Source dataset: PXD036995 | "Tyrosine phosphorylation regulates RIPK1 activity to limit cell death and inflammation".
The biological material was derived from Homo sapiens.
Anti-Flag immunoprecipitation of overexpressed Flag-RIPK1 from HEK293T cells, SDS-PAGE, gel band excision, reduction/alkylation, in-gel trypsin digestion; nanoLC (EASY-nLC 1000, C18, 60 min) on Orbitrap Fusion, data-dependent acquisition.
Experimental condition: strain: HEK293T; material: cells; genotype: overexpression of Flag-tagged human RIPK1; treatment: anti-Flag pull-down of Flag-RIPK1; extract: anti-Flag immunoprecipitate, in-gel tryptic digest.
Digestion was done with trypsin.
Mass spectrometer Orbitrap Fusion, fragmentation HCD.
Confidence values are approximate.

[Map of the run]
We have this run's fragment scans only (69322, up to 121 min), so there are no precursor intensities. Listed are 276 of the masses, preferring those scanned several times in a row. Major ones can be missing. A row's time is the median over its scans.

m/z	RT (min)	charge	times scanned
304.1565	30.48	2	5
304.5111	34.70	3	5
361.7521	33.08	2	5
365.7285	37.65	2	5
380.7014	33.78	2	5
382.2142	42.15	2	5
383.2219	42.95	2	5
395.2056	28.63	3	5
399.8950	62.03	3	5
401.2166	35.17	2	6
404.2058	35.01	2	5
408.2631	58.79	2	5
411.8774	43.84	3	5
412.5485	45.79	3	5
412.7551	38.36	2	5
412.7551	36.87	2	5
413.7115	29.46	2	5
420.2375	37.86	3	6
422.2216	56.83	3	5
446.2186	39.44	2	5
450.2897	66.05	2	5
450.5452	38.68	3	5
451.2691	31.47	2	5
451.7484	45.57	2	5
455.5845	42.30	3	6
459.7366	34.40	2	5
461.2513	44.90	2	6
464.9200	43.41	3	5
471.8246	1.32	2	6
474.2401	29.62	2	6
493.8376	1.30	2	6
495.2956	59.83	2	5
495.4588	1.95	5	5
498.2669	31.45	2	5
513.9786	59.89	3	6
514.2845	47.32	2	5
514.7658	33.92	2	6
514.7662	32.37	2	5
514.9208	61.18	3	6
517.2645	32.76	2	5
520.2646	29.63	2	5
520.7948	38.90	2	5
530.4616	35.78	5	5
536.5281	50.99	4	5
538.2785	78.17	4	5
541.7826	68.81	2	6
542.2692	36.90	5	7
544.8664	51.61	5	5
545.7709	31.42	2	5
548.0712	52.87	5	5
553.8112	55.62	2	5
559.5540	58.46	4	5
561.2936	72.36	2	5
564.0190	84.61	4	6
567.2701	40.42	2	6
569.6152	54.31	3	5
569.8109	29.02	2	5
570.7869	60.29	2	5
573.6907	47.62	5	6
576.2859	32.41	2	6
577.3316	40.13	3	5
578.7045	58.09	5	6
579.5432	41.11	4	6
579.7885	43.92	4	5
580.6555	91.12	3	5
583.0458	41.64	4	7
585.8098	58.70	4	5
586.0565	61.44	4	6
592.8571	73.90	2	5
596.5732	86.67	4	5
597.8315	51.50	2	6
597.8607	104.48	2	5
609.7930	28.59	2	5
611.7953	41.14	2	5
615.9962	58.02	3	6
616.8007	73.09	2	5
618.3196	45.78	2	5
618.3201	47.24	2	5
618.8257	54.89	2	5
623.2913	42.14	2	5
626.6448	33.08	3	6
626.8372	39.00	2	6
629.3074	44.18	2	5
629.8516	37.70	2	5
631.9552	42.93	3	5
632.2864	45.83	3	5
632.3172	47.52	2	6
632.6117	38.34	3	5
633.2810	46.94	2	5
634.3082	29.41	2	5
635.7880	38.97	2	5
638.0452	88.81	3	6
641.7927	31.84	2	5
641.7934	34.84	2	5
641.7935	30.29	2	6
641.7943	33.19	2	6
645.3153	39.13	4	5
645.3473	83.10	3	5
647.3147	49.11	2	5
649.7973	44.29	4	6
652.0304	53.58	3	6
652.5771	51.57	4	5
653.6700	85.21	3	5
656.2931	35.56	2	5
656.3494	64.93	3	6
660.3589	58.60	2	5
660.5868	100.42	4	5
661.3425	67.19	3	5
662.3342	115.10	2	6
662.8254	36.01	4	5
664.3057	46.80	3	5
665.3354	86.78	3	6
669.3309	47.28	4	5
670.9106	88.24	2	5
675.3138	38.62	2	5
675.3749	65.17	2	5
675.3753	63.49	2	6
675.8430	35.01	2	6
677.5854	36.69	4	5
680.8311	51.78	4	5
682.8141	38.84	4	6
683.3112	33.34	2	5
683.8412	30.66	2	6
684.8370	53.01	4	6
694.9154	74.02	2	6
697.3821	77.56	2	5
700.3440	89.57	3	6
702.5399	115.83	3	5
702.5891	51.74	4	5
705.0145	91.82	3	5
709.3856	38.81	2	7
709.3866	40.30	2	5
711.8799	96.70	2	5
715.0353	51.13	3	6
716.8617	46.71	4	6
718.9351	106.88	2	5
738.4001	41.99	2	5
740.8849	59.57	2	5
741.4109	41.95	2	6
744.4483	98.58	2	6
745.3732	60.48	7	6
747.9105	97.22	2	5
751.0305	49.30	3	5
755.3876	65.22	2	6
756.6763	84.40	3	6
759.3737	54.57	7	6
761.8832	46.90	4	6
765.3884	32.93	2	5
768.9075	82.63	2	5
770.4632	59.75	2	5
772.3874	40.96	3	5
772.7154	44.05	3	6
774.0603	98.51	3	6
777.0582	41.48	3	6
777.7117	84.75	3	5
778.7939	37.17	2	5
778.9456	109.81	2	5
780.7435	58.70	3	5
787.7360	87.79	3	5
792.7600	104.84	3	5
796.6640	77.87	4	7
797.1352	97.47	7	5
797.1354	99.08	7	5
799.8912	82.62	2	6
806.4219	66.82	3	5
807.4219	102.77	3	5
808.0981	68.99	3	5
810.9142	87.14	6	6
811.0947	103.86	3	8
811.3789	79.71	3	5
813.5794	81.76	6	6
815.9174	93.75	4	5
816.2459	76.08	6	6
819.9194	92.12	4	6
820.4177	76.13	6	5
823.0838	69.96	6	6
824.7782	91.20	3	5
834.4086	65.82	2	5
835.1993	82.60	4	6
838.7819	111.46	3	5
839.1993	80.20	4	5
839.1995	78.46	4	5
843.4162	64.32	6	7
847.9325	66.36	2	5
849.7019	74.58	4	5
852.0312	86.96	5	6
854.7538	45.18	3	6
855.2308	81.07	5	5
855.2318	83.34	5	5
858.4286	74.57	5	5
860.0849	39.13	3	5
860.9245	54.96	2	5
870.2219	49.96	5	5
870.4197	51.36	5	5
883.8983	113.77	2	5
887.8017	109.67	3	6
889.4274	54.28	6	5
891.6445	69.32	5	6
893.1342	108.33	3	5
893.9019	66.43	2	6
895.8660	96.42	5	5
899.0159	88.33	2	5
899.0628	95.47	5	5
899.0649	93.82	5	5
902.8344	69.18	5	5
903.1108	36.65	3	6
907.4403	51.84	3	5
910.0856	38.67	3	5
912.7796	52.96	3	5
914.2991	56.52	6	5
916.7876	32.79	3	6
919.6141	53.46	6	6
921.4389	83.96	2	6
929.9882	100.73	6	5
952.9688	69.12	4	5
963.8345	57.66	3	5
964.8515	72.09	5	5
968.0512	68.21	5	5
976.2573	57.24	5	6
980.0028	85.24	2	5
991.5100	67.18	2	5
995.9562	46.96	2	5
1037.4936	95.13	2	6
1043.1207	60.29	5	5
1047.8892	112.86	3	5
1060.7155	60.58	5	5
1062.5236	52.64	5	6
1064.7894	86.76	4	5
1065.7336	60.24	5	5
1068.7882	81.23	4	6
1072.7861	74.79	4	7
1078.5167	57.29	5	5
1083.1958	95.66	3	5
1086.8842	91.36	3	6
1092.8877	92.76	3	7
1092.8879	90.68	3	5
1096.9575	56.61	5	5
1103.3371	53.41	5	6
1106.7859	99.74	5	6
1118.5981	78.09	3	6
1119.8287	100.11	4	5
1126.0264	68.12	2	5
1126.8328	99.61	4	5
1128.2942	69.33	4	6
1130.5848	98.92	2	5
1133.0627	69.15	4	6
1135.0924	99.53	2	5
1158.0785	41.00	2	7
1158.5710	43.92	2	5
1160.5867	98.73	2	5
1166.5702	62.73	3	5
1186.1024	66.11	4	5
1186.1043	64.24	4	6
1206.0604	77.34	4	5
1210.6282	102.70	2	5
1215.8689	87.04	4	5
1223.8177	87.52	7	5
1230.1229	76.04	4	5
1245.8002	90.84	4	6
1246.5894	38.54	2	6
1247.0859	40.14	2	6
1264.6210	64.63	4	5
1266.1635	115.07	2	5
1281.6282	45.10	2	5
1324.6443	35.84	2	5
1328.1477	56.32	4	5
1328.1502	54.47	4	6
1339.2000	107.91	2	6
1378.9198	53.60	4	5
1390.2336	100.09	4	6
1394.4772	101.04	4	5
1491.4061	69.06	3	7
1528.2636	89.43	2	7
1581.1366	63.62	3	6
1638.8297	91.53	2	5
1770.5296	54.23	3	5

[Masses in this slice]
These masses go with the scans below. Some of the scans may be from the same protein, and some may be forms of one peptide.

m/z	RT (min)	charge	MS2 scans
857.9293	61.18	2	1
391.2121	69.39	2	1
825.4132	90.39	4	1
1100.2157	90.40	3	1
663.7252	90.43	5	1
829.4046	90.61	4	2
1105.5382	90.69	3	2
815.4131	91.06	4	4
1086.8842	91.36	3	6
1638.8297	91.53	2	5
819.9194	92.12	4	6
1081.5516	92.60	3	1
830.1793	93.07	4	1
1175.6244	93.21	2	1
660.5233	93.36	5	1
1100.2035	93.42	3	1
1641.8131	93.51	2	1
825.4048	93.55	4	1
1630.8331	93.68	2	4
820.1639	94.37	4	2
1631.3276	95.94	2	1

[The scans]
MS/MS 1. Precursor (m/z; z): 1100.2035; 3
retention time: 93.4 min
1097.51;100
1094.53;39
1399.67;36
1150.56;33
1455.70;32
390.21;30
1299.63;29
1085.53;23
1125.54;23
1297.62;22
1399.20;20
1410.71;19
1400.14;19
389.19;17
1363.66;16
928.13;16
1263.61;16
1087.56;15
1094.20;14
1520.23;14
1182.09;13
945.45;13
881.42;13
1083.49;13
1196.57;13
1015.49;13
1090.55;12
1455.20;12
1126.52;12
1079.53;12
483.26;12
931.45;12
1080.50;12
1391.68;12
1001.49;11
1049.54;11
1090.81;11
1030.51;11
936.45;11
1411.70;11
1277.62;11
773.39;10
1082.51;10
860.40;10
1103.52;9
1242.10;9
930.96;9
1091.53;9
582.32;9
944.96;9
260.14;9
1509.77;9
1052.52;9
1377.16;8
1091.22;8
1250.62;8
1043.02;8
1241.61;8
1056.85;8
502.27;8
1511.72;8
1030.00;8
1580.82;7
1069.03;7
Annotation: no ion series assigned
Best hit: unassigned

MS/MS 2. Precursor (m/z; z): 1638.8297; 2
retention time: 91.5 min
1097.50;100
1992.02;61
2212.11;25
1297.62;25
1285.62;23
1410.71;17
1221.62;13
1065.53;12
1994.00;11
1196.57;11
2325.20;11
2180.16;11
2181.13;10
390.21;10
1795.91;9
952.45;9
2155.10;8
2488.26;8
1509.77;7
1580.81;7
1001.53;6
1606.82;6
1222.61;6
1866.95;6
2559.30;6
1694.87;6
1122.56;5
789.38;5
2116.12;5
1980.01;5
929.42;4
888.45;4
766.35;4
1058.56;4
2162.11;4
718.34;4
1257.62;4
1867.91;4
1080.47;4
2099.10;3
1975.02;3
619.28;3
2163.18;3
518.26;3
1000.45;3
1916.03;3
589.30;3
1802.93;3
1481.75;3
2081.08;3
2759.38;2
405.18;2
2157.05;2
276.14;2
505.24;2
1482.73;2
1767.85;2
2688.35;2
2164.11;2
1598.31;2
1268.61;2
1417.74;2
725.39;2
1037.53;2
Annotation: [(390.21, "y3"), (505.24, "y4"), (619.28, "y5"), (766.35, "y6"), (929.42, "y7"), (1000.45, "y8"), (1097.50, "y9"), (1196.57, "y10"), (1297.62, "y11"), (1410.71, "y12"), (1509.77, "y13"), (1580.81, "y14"), (1694.87, "y15"), (1795.91, "y16"), (1992.02, "y18"), (2155.10, "y19"), (2212.11, "y20"), (2325.20, "y21"), (2488.26, "y22"), (2559.30, "y23"), (2688.35, "y24"), (2759.38, "y25"), (276.14, "b2"), (405.18, "b3"), (518.26, "b4"), (589.30, "b5"), (718.34, "b6"), (789.38, "b7"), (952.45, "b8"), (1065.53, "b9"), (1122.56, "b10"), (1285.62, "b11"), (1481.75, "b13"), (1767.85, "b16"), (1866.95, "b17"), (1980.01, "b18"), (2081.08, "b19"), (2180.16, "b20"), (1080.47, "y9-NH3"), (1975.02, "y18-NH3"), (725.39, "b7-CH4SO"), (888.45, "b8-CH4SO"), (1001.53, "b9-CH4SO"), (1058.56, "b10-CH4SO"), (1221.62, "b11-CH4SO"), (1268.61, "b11-NH3"), (1417.74, "b13-CH4SO"), (1802.93, "b17-CH4SO"), (1916.03, "b18-CH4SO"), (2162.11, "b20-H2O"), (1257.62, "a11"), (1606.82, "precursor-CH4SO^2")]
Best hit: M[Oxidation]KEIAEAYLGYPVTNAVITVPAYFNDSQR
Conf.: very high, 99%

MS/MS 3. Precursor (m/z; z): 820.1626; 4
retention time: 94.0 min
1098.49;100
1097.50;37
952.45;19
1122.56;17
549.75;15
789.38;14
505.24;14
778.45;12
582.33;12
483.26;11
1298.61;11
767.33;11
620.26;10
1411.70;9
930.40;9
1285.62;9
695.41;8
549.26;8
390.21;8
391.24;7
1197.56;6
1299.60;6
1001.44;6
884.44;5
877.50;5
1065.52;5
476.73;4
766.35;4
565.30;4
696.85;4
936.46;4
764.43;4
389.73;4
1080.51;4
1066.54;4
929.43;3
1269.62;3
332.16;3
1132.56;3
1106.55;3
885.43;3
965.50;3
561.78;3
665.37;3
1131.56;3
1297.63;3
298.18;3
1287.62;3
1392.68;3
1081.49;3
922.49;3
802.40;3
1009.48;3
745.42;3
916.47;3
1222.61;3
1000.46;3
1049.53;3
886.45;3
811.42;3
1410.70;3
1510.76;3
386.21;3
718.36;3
Compared with scan 2, this peptide measures about 0.98 Da heavier. Recurring here: scan 2's b6, b7, b8, b9, b10, b11, y3 and y4. Moved by the same mass: that scan's y5 to 620.26, y6 to 767.33, y7 to 930.40, y8 to 1001.44, y9 to 1098.49.
Annotation: [(390.21, "y3"), (505.24, "y4"), (620.26, "y5"), (767.33, "y6"), (930.40, "y7"), (1001.44, "y8"), (1098.49, "y9"), (549.75, "y9^2"), (1197.56, "y10"), (1298.61, "y11"), (1411.70, "y12"), (1510.76, "y13"), (718.36, "b6"), (789.38, "b7"), (952.45, "b8"), (476.73, "b8^2"), (1065.52, "b9"), (1122.56, "b10"), (561.78, "b10^2"), (1285.62, "b11"), (884.44, "b16^2"), (298.18, "int PVT"), (332.16, "int PAY"), (386.21, "int VTNA"), (483.26, "int PVTNA"), (582.33, "int PVTNAV")]
Best hit: M[Oxidation]KEIAEAYLGYPVTNAVITVPAYFN[Deamidated]DSQR
Conf.: very high, 99%

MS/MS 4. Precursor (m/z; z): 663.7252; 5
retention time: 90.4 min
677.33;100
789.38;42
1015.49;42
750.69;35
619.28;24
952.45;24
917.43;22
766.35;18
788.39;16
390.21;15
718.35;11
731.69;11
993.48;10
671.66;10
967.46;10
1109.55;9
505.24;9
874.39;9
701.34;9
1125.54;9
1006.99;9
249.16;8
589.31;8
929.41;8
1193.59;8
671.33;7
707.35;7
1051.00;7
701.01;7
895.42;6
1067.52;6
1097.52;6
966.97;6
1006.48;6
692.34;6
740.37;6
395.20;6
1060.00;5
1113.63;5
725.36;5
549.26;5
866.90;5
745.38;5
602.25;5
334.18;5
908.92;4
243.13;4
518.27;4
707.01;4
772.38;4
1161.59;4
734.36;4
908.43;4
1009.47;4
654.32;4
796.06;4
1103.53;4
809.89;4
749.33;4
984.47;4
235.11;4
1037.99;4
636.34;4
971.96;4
Annotation: no ion series assigned
Best hit: unidentified

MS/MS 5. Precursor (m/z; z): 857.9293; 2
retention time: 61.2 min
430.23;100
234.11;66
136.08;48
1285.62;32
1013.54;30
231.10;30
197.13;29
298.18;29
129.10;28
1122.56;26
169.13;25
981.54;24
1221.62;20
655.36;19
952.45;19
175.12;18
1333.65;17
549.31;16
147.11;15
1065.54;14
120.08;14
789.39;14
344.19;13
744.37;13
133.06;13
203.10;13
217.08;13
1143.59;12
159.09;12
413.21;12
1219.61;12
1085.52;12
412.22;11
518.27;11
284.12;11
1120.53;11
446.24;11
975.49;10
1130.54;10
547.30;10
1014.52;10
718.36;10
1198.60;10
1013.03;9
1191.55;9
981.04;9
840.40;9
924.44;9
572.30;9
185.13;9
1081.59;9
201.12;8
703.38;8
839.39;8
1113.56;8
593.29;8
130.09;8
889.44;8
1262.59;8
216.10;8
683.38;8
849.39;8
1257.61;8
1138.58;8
Relative to scan 2, this peptide measures about 1561.80 Da lighter. Shared peaks include that scan's b4, b7, b8, b9, b10 and b11. Moved by the same mass: that scan's y16 to 234.11 (y2 here), y18 to 430.23 (y4 here).
Annotation: [(133.06, "y1"), (234.11, "y2"), (430.23, "y4"), (518.27, "b4"), (789.39, "b7"), (952.45, "b8"), (1065.54, "b9"), (1122.56, "b10"), (1285.62, "b11"), (216.10, "y2-H2O"), (217.08, "y2-NH3"), (412.22, "y4-H2O"), (413.21, "y4-NH3"), (1221.62, "b11-CH4SO"), (298.18, "int PVT"), (136.08, "immonium Y")]
Best hit: M[Oxidation]KEIAEAYLGYPVTN
Conf.: very high, 99%

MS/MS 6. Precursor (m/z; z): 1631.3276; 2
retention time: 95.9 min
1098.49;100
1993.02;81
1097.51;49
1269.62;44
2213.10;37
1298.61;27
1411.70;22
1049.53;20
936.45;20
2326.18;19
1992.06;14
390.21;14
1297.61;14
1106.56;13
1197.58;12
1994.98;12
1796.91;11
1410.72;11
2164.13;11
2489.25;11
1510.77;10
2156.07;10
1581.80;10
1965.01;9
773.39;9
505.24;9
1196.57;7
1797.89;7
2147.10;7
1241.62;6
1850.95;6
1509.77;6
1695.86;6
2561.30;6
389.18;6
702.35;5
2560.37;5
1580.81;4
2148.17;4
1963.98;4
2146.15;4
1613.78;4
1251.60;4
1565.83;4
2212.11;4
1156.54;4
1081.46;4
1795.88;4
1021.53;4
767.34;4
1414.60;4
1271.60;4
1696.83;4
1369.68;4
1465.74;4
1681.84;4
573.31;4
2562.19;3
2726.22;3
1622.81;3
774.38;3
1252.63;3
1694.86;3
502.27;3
Relative to scan 3, the neutral mass is about 15.98 Da lighter. Recurring here: scan 3's y3, y4, y6, y9, y10, y11, y12 and y13. Shifted by that mass: scan 3's b7 to 773.39, b8 to 936.45, b9 to 1049.53, b10 to 1106.56, b11 to 1269.62.
Annotation: [(390.21, "y3"), (505.24, "y4"), (767.34, "y6"), (1098.49, "y9"), (1197.58, "y10"), (1298.61, "y11"), (1411.70, "y12"), (1510.77, "y13"), (1581.80, "y14"), (1695.86, "y15"), (1796.91, "y16"), (1993.02, "y18"), (2156.07, "y19"), (2213.10, "y20"), (2326.18, "y21"), (2489.25, "y22"), (1565.83, "y28^2"), (389.18, "b3"), (502.27, "b4"), (573.31, "b5"), (702.35, "b6"), (773.39, "b7"), (936.45, "b8"), (1049.53, "b9"), (1106.56, "b10"), (1269.62, "b11"), (1465.74, "b13"), (1850.95, "b17"), (2164.13, "b20"), (1081.46, "y9-NH3"), (1251.60, "b11-H2O"), (2146.15, "b20-H2O"), (2147.10, "b20-NH3"), (1622.81, "precursor-NH3^2")]
Best hit: MKEIAEAYLGYPVTNAVITVPAYFN[Deamidated]DSQR
Conf.: high, 95%

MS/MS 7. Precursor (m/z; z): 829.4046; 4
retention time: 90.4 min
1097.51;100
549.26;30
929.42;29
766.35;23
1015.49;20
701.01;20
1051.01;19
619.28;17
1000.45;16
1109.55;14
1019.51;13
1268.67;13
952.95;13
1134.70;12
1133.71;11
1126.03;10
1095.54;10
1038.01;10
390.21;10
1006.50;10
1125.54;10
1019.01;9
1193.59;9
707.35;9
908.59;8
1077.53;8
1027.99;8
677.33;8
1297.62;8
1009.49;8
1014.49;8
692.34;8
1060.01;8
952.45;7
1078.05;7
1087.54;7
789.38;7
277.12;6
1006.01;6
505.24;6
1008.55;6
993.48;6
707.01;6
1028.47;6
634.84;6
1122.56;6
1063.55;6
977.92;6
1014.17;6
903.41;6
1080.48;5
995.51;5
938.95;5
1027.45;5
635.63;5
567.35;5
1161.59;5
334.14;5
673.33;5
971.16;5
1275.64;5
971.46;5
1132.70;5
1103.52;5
Annotation: no ion series assigned
Best hit: unknown

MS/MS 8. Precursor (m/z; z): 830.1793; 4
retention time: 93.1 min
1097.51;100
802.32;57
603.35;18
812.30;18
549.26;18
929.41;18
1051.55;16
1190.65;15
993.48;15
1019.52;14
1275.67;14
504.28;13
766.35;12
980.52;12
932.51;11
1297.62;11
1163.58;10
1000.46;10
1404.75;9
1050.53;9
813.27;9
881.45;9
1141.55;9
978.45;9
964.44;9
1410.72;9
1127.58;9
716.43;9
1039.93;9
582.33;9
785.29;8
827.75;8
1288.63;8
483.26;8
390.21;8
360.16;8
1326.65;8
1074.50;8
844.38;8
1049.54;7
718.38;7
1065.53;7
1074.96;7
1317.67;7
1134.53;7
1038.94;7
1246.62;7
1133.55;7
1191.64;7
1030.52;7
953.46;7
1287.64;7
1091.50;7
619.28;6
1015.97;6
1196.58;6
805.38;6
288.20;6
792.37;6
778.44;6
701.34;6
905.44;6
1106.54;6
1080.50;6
Annotation: [(390.21, "y3"), (619.28, "y5"), (766.35, "y6"), (929.41, "y7"), (1000.46, "y8"), (1097.51, "y9"), (549.26, "y9^2"), (1196.58, "y10"), (1297.62, "y11"), (1410.72, "y12"), (993.48, "b8"), (1106.54, "b9"), (1163.58, "b10"), (1326.65, "b11"), (483.26, "int PVTNA"), (582.33, "int PVTNAV")]
Best hit: MK[Carbamidomethyl]EIAEAYLGYPVTNAVITVPAYFNDSQR
Conf.: very low, 20%
Alternative assignments: [Carbamidomethyl]-MKEIAEAYLGYPVTNAVITVPAYFNDSQR (very low, 10%)

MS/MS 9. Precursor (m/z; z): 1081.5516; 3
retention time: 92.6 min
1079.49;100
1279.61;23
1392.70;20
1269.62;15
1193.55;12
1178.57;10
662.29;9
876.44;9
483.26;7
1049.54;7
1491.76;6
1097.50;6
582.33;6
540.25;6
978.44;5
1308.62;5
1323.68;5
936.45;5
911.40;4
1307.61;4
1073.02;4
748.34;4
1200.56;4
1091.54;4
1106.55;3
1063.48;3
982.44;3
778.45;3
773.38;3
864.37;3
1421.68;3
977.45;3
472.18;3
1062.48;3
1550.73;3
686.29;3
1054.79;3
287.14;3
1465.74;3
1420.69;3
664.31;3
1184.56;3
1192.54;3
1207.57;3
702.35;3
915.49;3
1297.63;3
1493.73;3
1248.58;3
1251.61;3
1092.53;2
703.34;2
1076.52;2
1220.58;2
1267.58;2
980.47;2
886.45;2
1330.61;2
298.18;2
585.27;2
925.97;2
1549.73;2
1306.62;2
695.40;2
Annotation: no ion series assigned
Best hit: none found

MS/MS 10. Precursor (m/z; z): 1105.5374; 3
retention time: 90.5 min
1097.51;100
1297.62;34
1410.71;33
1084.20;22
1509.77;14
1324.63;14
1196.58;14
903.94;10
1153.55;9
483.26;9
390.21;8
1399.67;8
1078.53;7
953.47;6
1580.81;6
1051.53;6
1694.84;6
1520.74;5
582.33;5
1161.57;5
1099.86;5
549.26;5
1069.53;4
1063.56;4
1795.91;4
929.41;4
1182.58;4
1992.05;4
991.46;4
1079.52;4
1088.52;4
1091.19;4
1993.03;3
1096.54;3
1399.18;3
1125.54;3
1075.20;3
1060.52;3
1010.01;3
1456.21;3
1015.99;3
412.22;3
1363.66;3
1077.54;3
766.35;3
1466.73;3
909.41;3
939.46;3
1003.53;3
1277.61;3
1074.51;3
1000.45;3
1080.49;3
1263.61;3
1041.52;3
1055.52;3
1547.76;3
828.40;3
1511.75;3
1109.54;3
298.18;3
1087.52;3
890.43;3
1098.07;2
Annotation: no ion series assigned
Best hit: none found

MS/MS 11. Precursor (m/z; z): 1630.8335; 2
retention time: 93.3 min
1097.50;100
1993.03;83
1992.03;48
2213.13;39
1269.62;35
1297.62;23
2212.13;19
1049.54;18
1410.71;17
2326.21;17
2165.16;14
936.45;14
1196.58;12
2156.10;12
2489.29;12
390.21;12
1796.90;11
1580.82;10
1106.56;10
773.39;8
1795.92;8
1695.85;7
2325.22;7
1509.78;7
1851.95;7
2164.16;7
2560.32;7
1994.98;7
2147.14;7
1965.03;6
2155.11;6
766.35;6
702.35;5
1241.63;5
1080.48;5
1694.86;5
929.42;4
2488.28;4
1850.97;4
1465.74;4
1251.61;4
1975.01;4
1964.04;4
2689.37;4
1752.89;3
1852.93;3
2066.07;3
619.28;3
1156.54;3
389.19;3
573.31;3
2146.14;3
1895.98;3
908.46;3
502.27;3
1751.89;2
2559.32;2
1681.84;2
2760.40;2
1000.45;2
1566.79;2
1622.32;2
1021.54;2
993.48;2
Against scan 6, this peptide measures about 0.99 Da lighter. Recurring here: that scan's b7, b8, b9, b10, b11, b13, b20 and y3. Shifted by that mass: that scan's y6 to 766.35, y9 to 1097.50, y10 to 1196.58, y11 to 1297.62, y12 to 1410.71.
Annotation: [(390.21, "y3"), (619.28, "y5"), (766.35, "y6"), (929.42, "y7"), (1000.45, "y8"), (1097.50, "y9"), (1196.58, "y10"), (1297.62, "y11"), (1410.71, "y12"), (1509.78, "y13"), (1580.82, "y14"), (1694.86, "y15"), (1795.92, "y16"), (1992.03, "y18"), (2155.11, "y19"), (2212.13, "y20"), (2488.28, "y22"), (2559.32, "y23"), (389.19, "b3"), (502.27, "b4"), (573.31, "b5"), (702.35, "b6"), (773.39, "b7"), (936.45, "b8"), (1049.54, "b9"), (1106.56, "b10"), (1269.62, "b11"), (1465.74, "b13"), (1566.79, "b14"), (1751.89, "b16"), (1964.04, "b18"), (2164.16, "b20"), (1080.48, "y9-NH3"), (1975.01, "y18-NH3"), (1251.61, "b11-H2O"), (2146.14, "b20-H2O"), (908.46, "a8"), (1021.54, "a9"), (1241.63, "a11"), (1622.32, "precursor-NH3^2"), (1695.85, "y15 iso1"), (1752.89, "b16 iso1"), (1965.03, "b18 iso1"), (1993.03, "y18 iso1"), (2147.14, "b20-H2O iso1"), (2156.10, "y19 iso1"), (2165.16, "b20 iso1"), (2213.13, "y20 iso1"), (2489.29, "y22 iso1"), (2560.32, "y23 iso1")]
Best hit: MKEIAEAYLGYPVTNAVITVPAYFNDSQR
Conf.: very high, 99%

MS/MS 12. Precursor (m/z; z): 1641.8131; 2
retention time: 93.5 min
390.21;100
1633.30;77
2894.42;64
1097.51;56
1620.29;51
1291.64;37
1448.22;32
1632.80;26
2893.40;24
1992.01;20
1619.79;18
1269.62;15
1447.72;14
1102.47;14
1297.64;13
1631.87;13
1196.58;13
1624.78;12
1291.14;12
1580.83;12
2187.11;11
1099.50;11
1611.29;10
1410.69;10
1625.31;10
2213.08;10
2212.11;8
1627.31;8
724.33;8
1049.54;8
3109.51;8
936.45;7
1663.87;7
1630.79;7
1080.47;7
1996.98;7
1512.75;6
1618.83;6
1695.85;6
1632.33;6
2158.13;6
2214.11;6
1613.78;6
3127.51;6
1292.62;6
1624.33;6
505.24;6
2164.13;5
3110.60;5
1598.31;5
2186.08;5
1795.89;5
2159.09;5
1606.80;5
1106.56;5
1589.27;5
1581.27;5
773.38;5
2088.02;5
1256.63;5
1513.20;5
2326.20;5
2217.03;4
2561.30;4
Annotation: no ion series assigned
Best hit: none found

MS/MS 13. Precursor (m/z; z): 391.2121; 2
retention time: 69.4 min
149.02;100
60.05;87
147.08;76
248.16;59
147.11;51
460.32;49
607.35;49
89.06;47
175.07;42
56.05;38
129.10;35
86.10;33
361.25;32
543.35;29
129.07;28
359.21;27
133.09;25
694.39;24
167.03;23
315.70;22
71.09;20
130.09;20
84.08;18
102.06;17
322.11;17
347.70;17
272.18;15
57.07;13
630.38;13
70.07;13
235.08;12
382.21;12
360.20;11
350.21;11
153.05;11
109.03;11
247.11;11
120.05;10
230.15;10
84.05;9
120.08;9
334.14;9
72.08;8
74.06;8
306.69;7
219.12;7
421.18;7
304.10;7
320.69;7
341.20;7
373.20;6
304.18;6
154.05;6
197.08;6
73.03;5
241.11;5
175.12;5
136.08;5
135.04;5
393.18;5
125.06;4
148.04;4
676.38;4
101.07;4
Annotation: [(147.11, "y1"), (248.16, "y2"), (361.25, "y3"), (460.32, "y4"), (607.35, "y5"), (304.18, "y5^2"), (694.39, "y6"), (347.70, "y6^2"), (175.07, "b2"), (322.11, "b3"), (421.18, "b4"), (129.10, "y1-H2O"), (130.09, "y1-NH3"), (230.15, "y2-H2O"), (543.35, "y5-CH4SO"), (272.18, "y5-CH4SO^2"), (630.38, "y6-CH4SO"), (676.38, "y6-H2O"), (315.70, "y6-CH4SO^2"), (304.10, "b3-H2O"), (60.05, "a1"), (147.08, "a2"), (393.18, "a4"), (359.21, "precursor-CH4SO^2"), (382.21, "precursor-H2O^2"), (219.12, "int M[Oxidation]V-CO"), (235.08, "int SM[Oxidation]"), (247.11, "int M[Oxidation]V"), (334.14, "int SM[Oxidation]V"), (360.20, "int M[Oxidation]VL"), (72.08, "immonium V"), (74.06, "immonium T"), (84.08, "immonium K-NH3"), (86.10, "immonium L/I")]
Best hit: SSM[Oxidation]VLTK
Conf.: very high, 99%

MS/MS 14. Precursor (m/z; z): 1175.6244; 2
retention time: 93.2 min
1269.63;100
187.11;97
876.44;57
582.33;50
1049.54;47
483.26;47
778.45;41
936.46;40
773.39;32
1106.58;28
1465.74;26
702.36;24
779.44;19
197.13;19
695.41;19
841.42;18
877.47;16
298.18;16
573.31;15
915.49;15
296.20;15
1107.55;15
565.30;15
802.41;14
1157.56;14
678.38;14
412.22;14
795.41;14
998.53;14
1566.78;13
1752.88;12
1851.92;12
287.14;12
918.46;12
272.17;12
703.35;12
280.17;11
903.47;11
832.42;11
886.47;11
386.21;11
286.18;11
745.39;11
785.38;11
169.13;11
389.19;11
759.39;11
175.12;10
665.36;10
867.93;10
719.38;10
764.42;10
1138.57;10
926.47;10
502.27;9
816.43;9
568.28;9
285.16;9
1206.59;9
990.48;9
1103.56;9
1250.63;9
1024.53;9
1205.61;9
Relative to scan 11, this peptide measures about 910.42 Da lighter. Recurring here: that scan's b5, b6, b7, b8, b9, b11, b13 and b14.
Annotation: [(187.11, "y2"), (286.18, "y3"), (389.19, "b3"), (502.27, "b4"), (573.31, "b5"), (702.36, "b6"), (773.39, "b7"), (936.46, "b8"), (1049.54, "b9"), (1269.63, "b11"), (1465.74, "b13"), (1566.78, "b14"), (876.44, "b16^2"), (832.42, "b15-NH3^2"), (867.93, "b16-NH3^2"), (1024.53, "b19-NH3^2"), (745.39, "a7"), (169.13, "int PV-CO"), (197.13, "int PV"), (280.17, "int PVT-H2O"), (285.16, "int NAV"), (287.14, "int TNA"), (298.18, "int PVT"), (386.21, "int VTNA"), (412.22, "int PVTN"), (483.26, "int PVTNA"), (582.33, "int PVTNAV")]
Best hit: MKEIAEAYLGYPVTNAVITVPA
Conf.: very high, 99%

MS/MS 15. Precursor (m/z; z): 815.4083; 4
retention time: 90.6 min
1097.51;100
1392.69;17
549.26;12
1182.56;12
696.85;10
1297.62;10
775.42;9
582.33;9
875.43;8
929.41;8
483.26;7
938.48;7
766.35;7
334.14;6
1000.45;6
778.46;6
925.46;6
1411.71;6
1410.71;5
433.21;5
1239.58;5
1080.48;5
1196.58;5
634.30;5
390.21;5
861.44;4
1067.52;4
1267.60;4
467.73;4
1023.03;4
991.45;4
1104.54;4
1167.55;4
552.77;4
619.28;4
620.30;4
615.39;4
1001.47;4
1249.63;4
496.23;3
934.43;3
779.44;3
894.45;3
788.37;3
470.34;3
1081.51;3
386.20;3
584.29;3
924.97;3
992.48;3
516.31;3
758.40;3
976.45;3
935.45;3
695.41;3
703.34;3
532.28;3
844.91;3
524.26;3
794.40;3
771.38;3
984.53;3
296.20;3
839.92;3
Annotation: [(390.21, "y3"), (619.28, "y5"), (766.35, "y6"), (929.41, "y7"), (1000.45, "y8"), (1097.51, "y9"), (549.26, "y9^2"), (1196.58, "y10"), (1297.62, "y11"), (1410.71, "y12"), (771.38, "b7"), (934.43, "b8"), (467.73, "b8^2"), (524.26, "b9^2"), (1104.54, "b10"), (552.77, "b10^2"), (1267.60, "b11"), (634.30, "b11^2"), (839.92, "b15^2"), (875.43, "b16^2"), (924.97, "b17^2"), (1080.48, "y9-NH3"), (1392.69, "y12-H2O"), (696.85, "y12-H2O^2"), (1023.03, "b19-H2O^2"), (483.26, "int PVTNA"), (582.33, "int PVTNAV"), (1411.71, "y12 iso1")]
Best hit: M[Oxidation]KE[Dehydrated]IAEAYLGYPVTNAVITVPAYFNDSQR
Conf.: low, 45%
Alternative assignments: M[Oxidation]KEIAE[Dehydrated]AYLGYPVTNAVITVPAYFNDSQR (low, 45%)

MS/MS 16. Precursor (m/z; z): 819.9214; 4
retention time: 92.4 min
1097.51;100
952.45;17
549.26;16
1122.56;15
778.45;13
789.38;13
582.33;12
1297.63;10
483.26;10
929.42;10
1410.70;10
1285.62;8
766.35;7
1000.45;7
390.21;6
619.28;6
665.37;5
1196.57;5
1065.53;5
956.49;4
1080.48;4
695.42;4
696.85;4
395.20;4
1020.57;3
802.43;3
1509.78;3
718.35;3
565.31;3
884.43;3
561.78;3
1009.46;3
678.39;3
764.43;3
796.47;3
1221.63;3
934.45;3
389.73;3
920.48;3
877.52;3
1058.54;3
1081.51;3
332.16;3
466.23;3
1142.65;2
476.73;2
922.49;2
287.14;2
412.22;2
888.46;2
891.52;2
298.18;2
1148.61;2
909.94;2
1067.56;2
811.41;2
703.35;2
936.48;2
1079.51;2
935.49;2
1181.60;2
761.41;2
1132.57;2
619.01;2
The same neutral mass as scan 2, in a different charge state. Shared peaks include that scan's y6, y7, y8, y9, y10, y11, y12 and y13.
Annotation: [(390.21, "y3"), (619.28, "y5"), (766.35, "y6"), (929.42, "y7"), (1000.45, "y8"), (1097.51, "y9"), (549.26, "y9^2"), (1196.57, "y10"), (1297.63, "y11"), (1410.70, "y12"), (1509.78, "y13"), (718.35, "b6"), (789.38, "b7"), (395.20, "b7^2"), (952.45, "b8"), (476.73, "b8^2"), (1065.53, "b9"), (1122.56, "b10"), (561.78, "b10^2"), (1285.62, "b11"), (884.43, "b16^2"), (1079.51, "y9-H2O"), (1080.48, "y9-NH3"), (696.85, "y12-H2O^2"), (888.46, "b8-CH4SO"), (934.45, "b8-H2O"), (1221.63, "b11-CH4SO"), (287.14, "int TNA"), (298.18, "int PVT"), (332.16, "int PAY"), (412.22, "int PVTN"), (483.26, "int PVTNA"), (582.33, "int PVTNAV")]
Best hit: M[Oxidation]KEIAEAYLGYPVTNAVITVPAYFNDSQR
Conf.: very high, 99%

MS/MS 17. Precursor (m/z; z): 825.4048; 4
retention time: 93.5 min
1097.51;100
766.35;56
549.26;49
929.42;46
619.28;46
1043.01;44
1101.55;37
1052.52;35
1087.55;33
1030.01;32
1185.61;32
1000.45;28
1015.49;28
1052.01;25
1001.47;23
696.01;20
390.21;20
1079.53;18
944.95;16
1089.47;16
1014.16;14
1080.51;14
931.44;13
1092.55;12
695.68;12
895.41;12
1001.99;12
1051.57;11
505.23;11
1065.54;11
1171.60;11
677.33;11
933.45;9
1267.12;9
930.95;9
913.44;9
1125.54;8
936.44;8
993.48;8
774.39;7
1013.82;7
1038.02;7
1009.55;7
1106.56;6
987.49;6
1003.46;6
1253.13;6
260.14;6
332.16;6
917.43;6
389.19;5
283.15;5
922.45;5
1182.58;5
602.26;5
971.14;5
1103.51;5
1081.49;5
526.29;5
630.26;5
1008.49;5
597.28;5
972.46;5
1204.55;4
Annotation: no ion series assigned
Best hit: no confident match

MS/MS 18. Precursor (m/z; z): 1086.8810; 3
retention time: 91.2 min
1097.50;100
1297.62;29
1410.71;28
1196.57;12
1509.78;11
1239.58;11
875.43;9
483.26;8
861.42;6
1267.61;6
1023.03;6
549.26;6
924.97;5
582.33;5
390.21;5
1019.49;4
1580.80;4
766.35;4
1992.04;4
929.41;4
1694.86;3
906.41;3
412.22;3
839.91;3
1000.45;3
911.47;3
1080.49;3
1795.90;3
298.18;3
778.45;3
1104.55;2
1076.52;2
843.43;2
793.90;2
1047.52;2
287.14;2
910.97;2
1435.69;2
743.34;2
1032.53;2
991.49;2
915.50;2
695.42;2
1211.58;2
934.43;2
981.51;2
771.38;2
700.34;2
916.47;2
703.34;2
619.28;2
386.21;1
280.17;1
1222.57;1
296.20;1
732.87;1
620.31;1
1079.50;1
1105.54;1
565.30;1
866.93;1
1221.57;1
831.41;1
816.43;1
Annotation: [(390.21, "y3"), (619.28, "y5"), (766.35, "y6"), (929.41, "y7"), (1000.45, "y8"), (1097.50, "y9"), (549.26, "y9^2"), (1196.57, "y10"), (1297.62, "y11"), (1410.71, "y12"), (1509.78, "y13"), (1580.80, "y14"), (1694.86, "y15"), (1795.90, "y16"), (1992.04, "y18"), (700.34, "b6"), (771.38, "b7"), (934.43, "b8"), (1047.52, "b9"), (1104.55, "b10"), (1267.61, "b11"), (839.91, "b15^2"), (875.43, "b16^2"), (924.97, "b17^2"), (981.51, "b18^2"), (1079.50, "y9-H2O"), (1080.49, "y9-NH3"), (866.93, "b16-NH3^2"), (1023.03, "b19-H2O^2"), (280.17, "int PVT-H2O"), (287.14, "int TNA"), (298.18, "int PVT"), (386.21, "int VTNA"), (412.22, "int PVTN"), (483.26, "int PVTNA"), (582.33, "int PVTNAV")]
Best hit: M[Oxidation]KE[Dehydrated]IAEAYLGYPVTNAVITVPAYFNDSQR
Conf.: low, 45%
Alternative assignments: M[Oxidation]KEIAE[Dehydrated]AYLGYPVTNAVITVPAYFNDSQR (low, 45%)

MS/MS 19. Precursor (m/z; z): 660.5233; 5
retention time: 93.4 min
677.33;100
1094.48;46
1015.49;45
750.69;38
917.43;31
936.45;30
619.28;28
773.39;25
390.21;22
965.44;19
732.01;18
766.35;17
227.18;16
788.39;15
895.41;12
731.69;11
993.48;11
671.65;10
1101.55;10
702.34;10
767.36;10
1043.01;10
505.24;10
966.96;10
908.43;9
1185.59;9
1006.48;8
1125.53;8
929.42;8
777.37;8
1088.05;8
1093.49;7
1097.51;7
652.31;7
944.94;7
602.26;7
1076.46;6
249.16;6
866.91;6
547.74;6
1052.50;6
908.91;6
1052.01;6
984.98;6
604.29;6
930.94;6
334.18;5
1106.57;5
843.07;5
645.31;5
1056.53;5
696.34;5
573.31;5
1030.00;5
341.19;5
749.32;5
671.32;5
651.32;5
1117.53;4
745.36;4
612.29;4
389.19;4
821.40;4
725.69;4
Annotation: no ion series assigned
Best hit: no reliable match

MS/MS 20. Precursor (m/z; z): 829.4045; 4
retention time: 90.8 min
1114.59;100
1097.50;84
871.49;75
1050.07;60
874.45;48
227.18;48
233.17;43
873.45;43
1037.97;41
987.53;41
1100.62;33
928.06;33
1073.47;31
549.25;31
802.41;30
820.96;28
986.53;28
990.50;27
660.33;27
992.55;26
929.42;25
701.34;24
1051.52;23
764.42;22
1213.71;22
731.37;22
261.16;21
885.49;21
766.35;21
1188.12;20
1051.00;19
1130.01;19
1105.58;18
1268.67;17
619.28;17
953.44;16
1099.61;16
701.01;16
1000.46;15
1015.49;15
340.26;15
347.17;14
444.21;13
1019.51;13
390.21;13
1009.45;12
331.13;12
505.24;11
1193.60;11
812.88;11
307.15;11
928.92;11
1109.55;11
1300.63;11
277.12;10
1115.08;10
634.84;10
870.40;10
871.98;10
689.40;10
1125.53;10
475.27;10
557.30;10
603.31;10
Annotation: no ion series assigned
Best hit: no confident match

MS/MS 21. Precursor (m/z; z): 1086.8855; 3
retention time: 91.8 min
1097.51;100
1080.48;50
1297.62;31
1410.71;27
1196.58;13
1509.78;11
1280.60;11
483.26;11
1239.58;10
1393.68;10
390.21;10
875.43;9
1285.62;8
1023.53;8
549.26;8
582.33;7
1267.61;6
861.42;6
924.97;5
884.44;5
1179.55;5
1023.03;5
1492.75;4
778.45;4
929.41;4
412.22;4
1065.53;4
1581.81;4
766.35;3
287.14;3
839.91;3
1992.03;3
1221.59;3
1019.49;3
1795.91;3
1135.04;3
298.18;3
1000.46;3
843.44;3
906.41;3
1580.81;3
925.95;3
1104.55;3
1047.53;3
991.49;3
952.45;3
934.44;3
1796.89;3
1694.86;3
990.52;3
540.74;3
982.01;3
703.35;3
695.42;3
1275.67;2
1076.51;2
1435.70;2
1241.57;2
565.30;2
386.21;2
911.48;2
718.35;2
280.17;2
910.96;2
Annotation: no ion series assigned
Best hit: not identified

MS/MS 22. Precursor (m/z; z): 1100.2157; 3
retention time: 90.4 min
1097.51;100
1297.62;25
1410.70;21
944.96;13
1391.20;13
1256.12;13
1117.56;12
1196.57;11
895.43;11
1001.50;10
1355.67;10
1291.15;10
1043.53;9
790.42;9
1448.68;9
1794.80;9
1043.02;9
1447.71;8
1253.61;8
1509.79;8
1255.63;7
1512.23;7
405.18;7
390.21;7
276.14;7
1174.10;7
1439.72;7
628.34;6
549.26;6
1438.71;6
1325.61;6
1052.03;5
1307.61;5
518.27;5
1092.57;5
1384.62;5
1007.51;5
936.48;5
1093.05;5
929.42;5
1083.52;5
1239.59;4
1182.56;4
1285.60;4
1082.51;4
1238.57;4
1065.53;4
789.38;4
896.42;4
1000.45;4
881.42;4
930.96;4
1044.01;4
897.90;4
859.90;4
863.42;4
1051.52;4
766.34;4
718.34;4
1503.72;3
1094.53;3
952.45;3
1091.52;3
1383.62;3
Annotation: no ion series assigned
Best hit: no confident match

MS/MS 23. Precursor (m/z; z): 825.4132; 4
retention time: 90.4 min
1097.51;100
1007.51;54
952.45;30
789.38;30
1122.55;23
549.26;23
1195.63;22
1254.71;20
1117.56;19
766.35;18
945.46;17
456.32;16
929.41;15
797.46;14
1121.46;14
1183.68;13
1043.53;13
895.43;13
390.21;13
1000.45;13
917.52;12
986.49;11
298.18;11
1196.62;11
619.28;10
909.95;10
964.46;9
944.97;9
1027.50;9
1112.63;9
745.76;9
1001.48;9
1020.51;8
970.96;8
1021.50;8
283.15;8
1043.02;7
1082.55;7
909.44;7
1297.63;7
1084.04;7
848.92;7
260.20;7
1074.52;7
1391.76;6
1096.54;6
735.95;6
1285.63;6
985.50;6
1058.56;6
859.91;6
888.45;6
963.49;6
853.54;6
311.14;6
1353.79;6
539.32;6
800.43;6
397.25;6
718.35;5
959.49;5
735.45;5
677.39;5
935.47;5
Annotation: no ion series assigned
Best hit: unknown

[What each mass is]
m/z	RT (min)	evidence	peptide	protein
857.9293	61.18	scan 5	M[Oxidation]KEIAEAYLGYPVTN	HSPA1A
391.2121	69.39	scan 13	SSM[Oxidation]VLTK	HSPA1A (or a close relative)
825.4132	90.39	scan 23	unknown	-
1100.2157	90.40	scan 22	unknown	-
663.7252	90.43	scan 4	unknown	-
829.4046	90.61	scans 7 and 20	unknown	-
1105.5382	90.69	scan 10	unknown	-
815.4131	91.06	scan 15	M[Oxidation]KE[Dehydrated]IAEAYLGYPVTNAVITVPAYFNDSQR (site uncertain)	HSPA1A
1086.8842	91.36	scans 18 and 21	M[Oxidation]KE[Dehydrated]IAEAYLGYPVTNAVITVPAYFNDSQR (site uncertain)	HSPA1A
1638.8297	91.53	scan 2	M[Oxidation]KEIAEAYLGYPVTNAVITVPAYFNDSQR	HSPA1A
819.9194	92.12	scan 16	M[Oxidation]KEIAEAYLGYPVTNAVITVPAYFNDSQR	HSPA1A
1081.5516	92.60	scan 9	unknown	-
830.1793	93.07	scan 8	MK[Carbamidomethyl]EIAEAYLGYPVTNAVITVPAYFNDSQR (only a guess)	HSPA1A, if the peptide is right
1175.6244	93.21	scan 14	MKEIAEAYLGYPVTNAVITVPA	HSPA1A
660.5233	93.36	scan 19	unknown	-
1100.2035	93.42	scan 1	unknown	-
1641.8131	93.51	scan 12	unknown	-
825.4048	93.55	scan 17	unknown	-
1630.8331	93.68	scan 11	MKEIAEAYLGYPVTNAVITVPAYFNDSQR	HSPA1A
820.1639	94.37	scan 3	M[Oxidation]KEIAEAYLGYPVTNAVITVPAYFN[Deamidated]DSQR	HSPA1A
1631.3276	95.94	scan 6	MKEIAEAYLGYPVTNAVITVPAYFN[Deamidated]DSQR	HSPA1A

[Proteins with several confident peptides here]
- Scans 2, 3, 5, 6, 11, 13, 14, 15, 16 and 18: 4 peptides of Heat shock 70 kDa protein 1A (HSPA1A, P0DMV8). These scans cover residues 120-155 of its 641 residues. 1 of the peptides could also come from a close relative. Scan 8 may belong here too.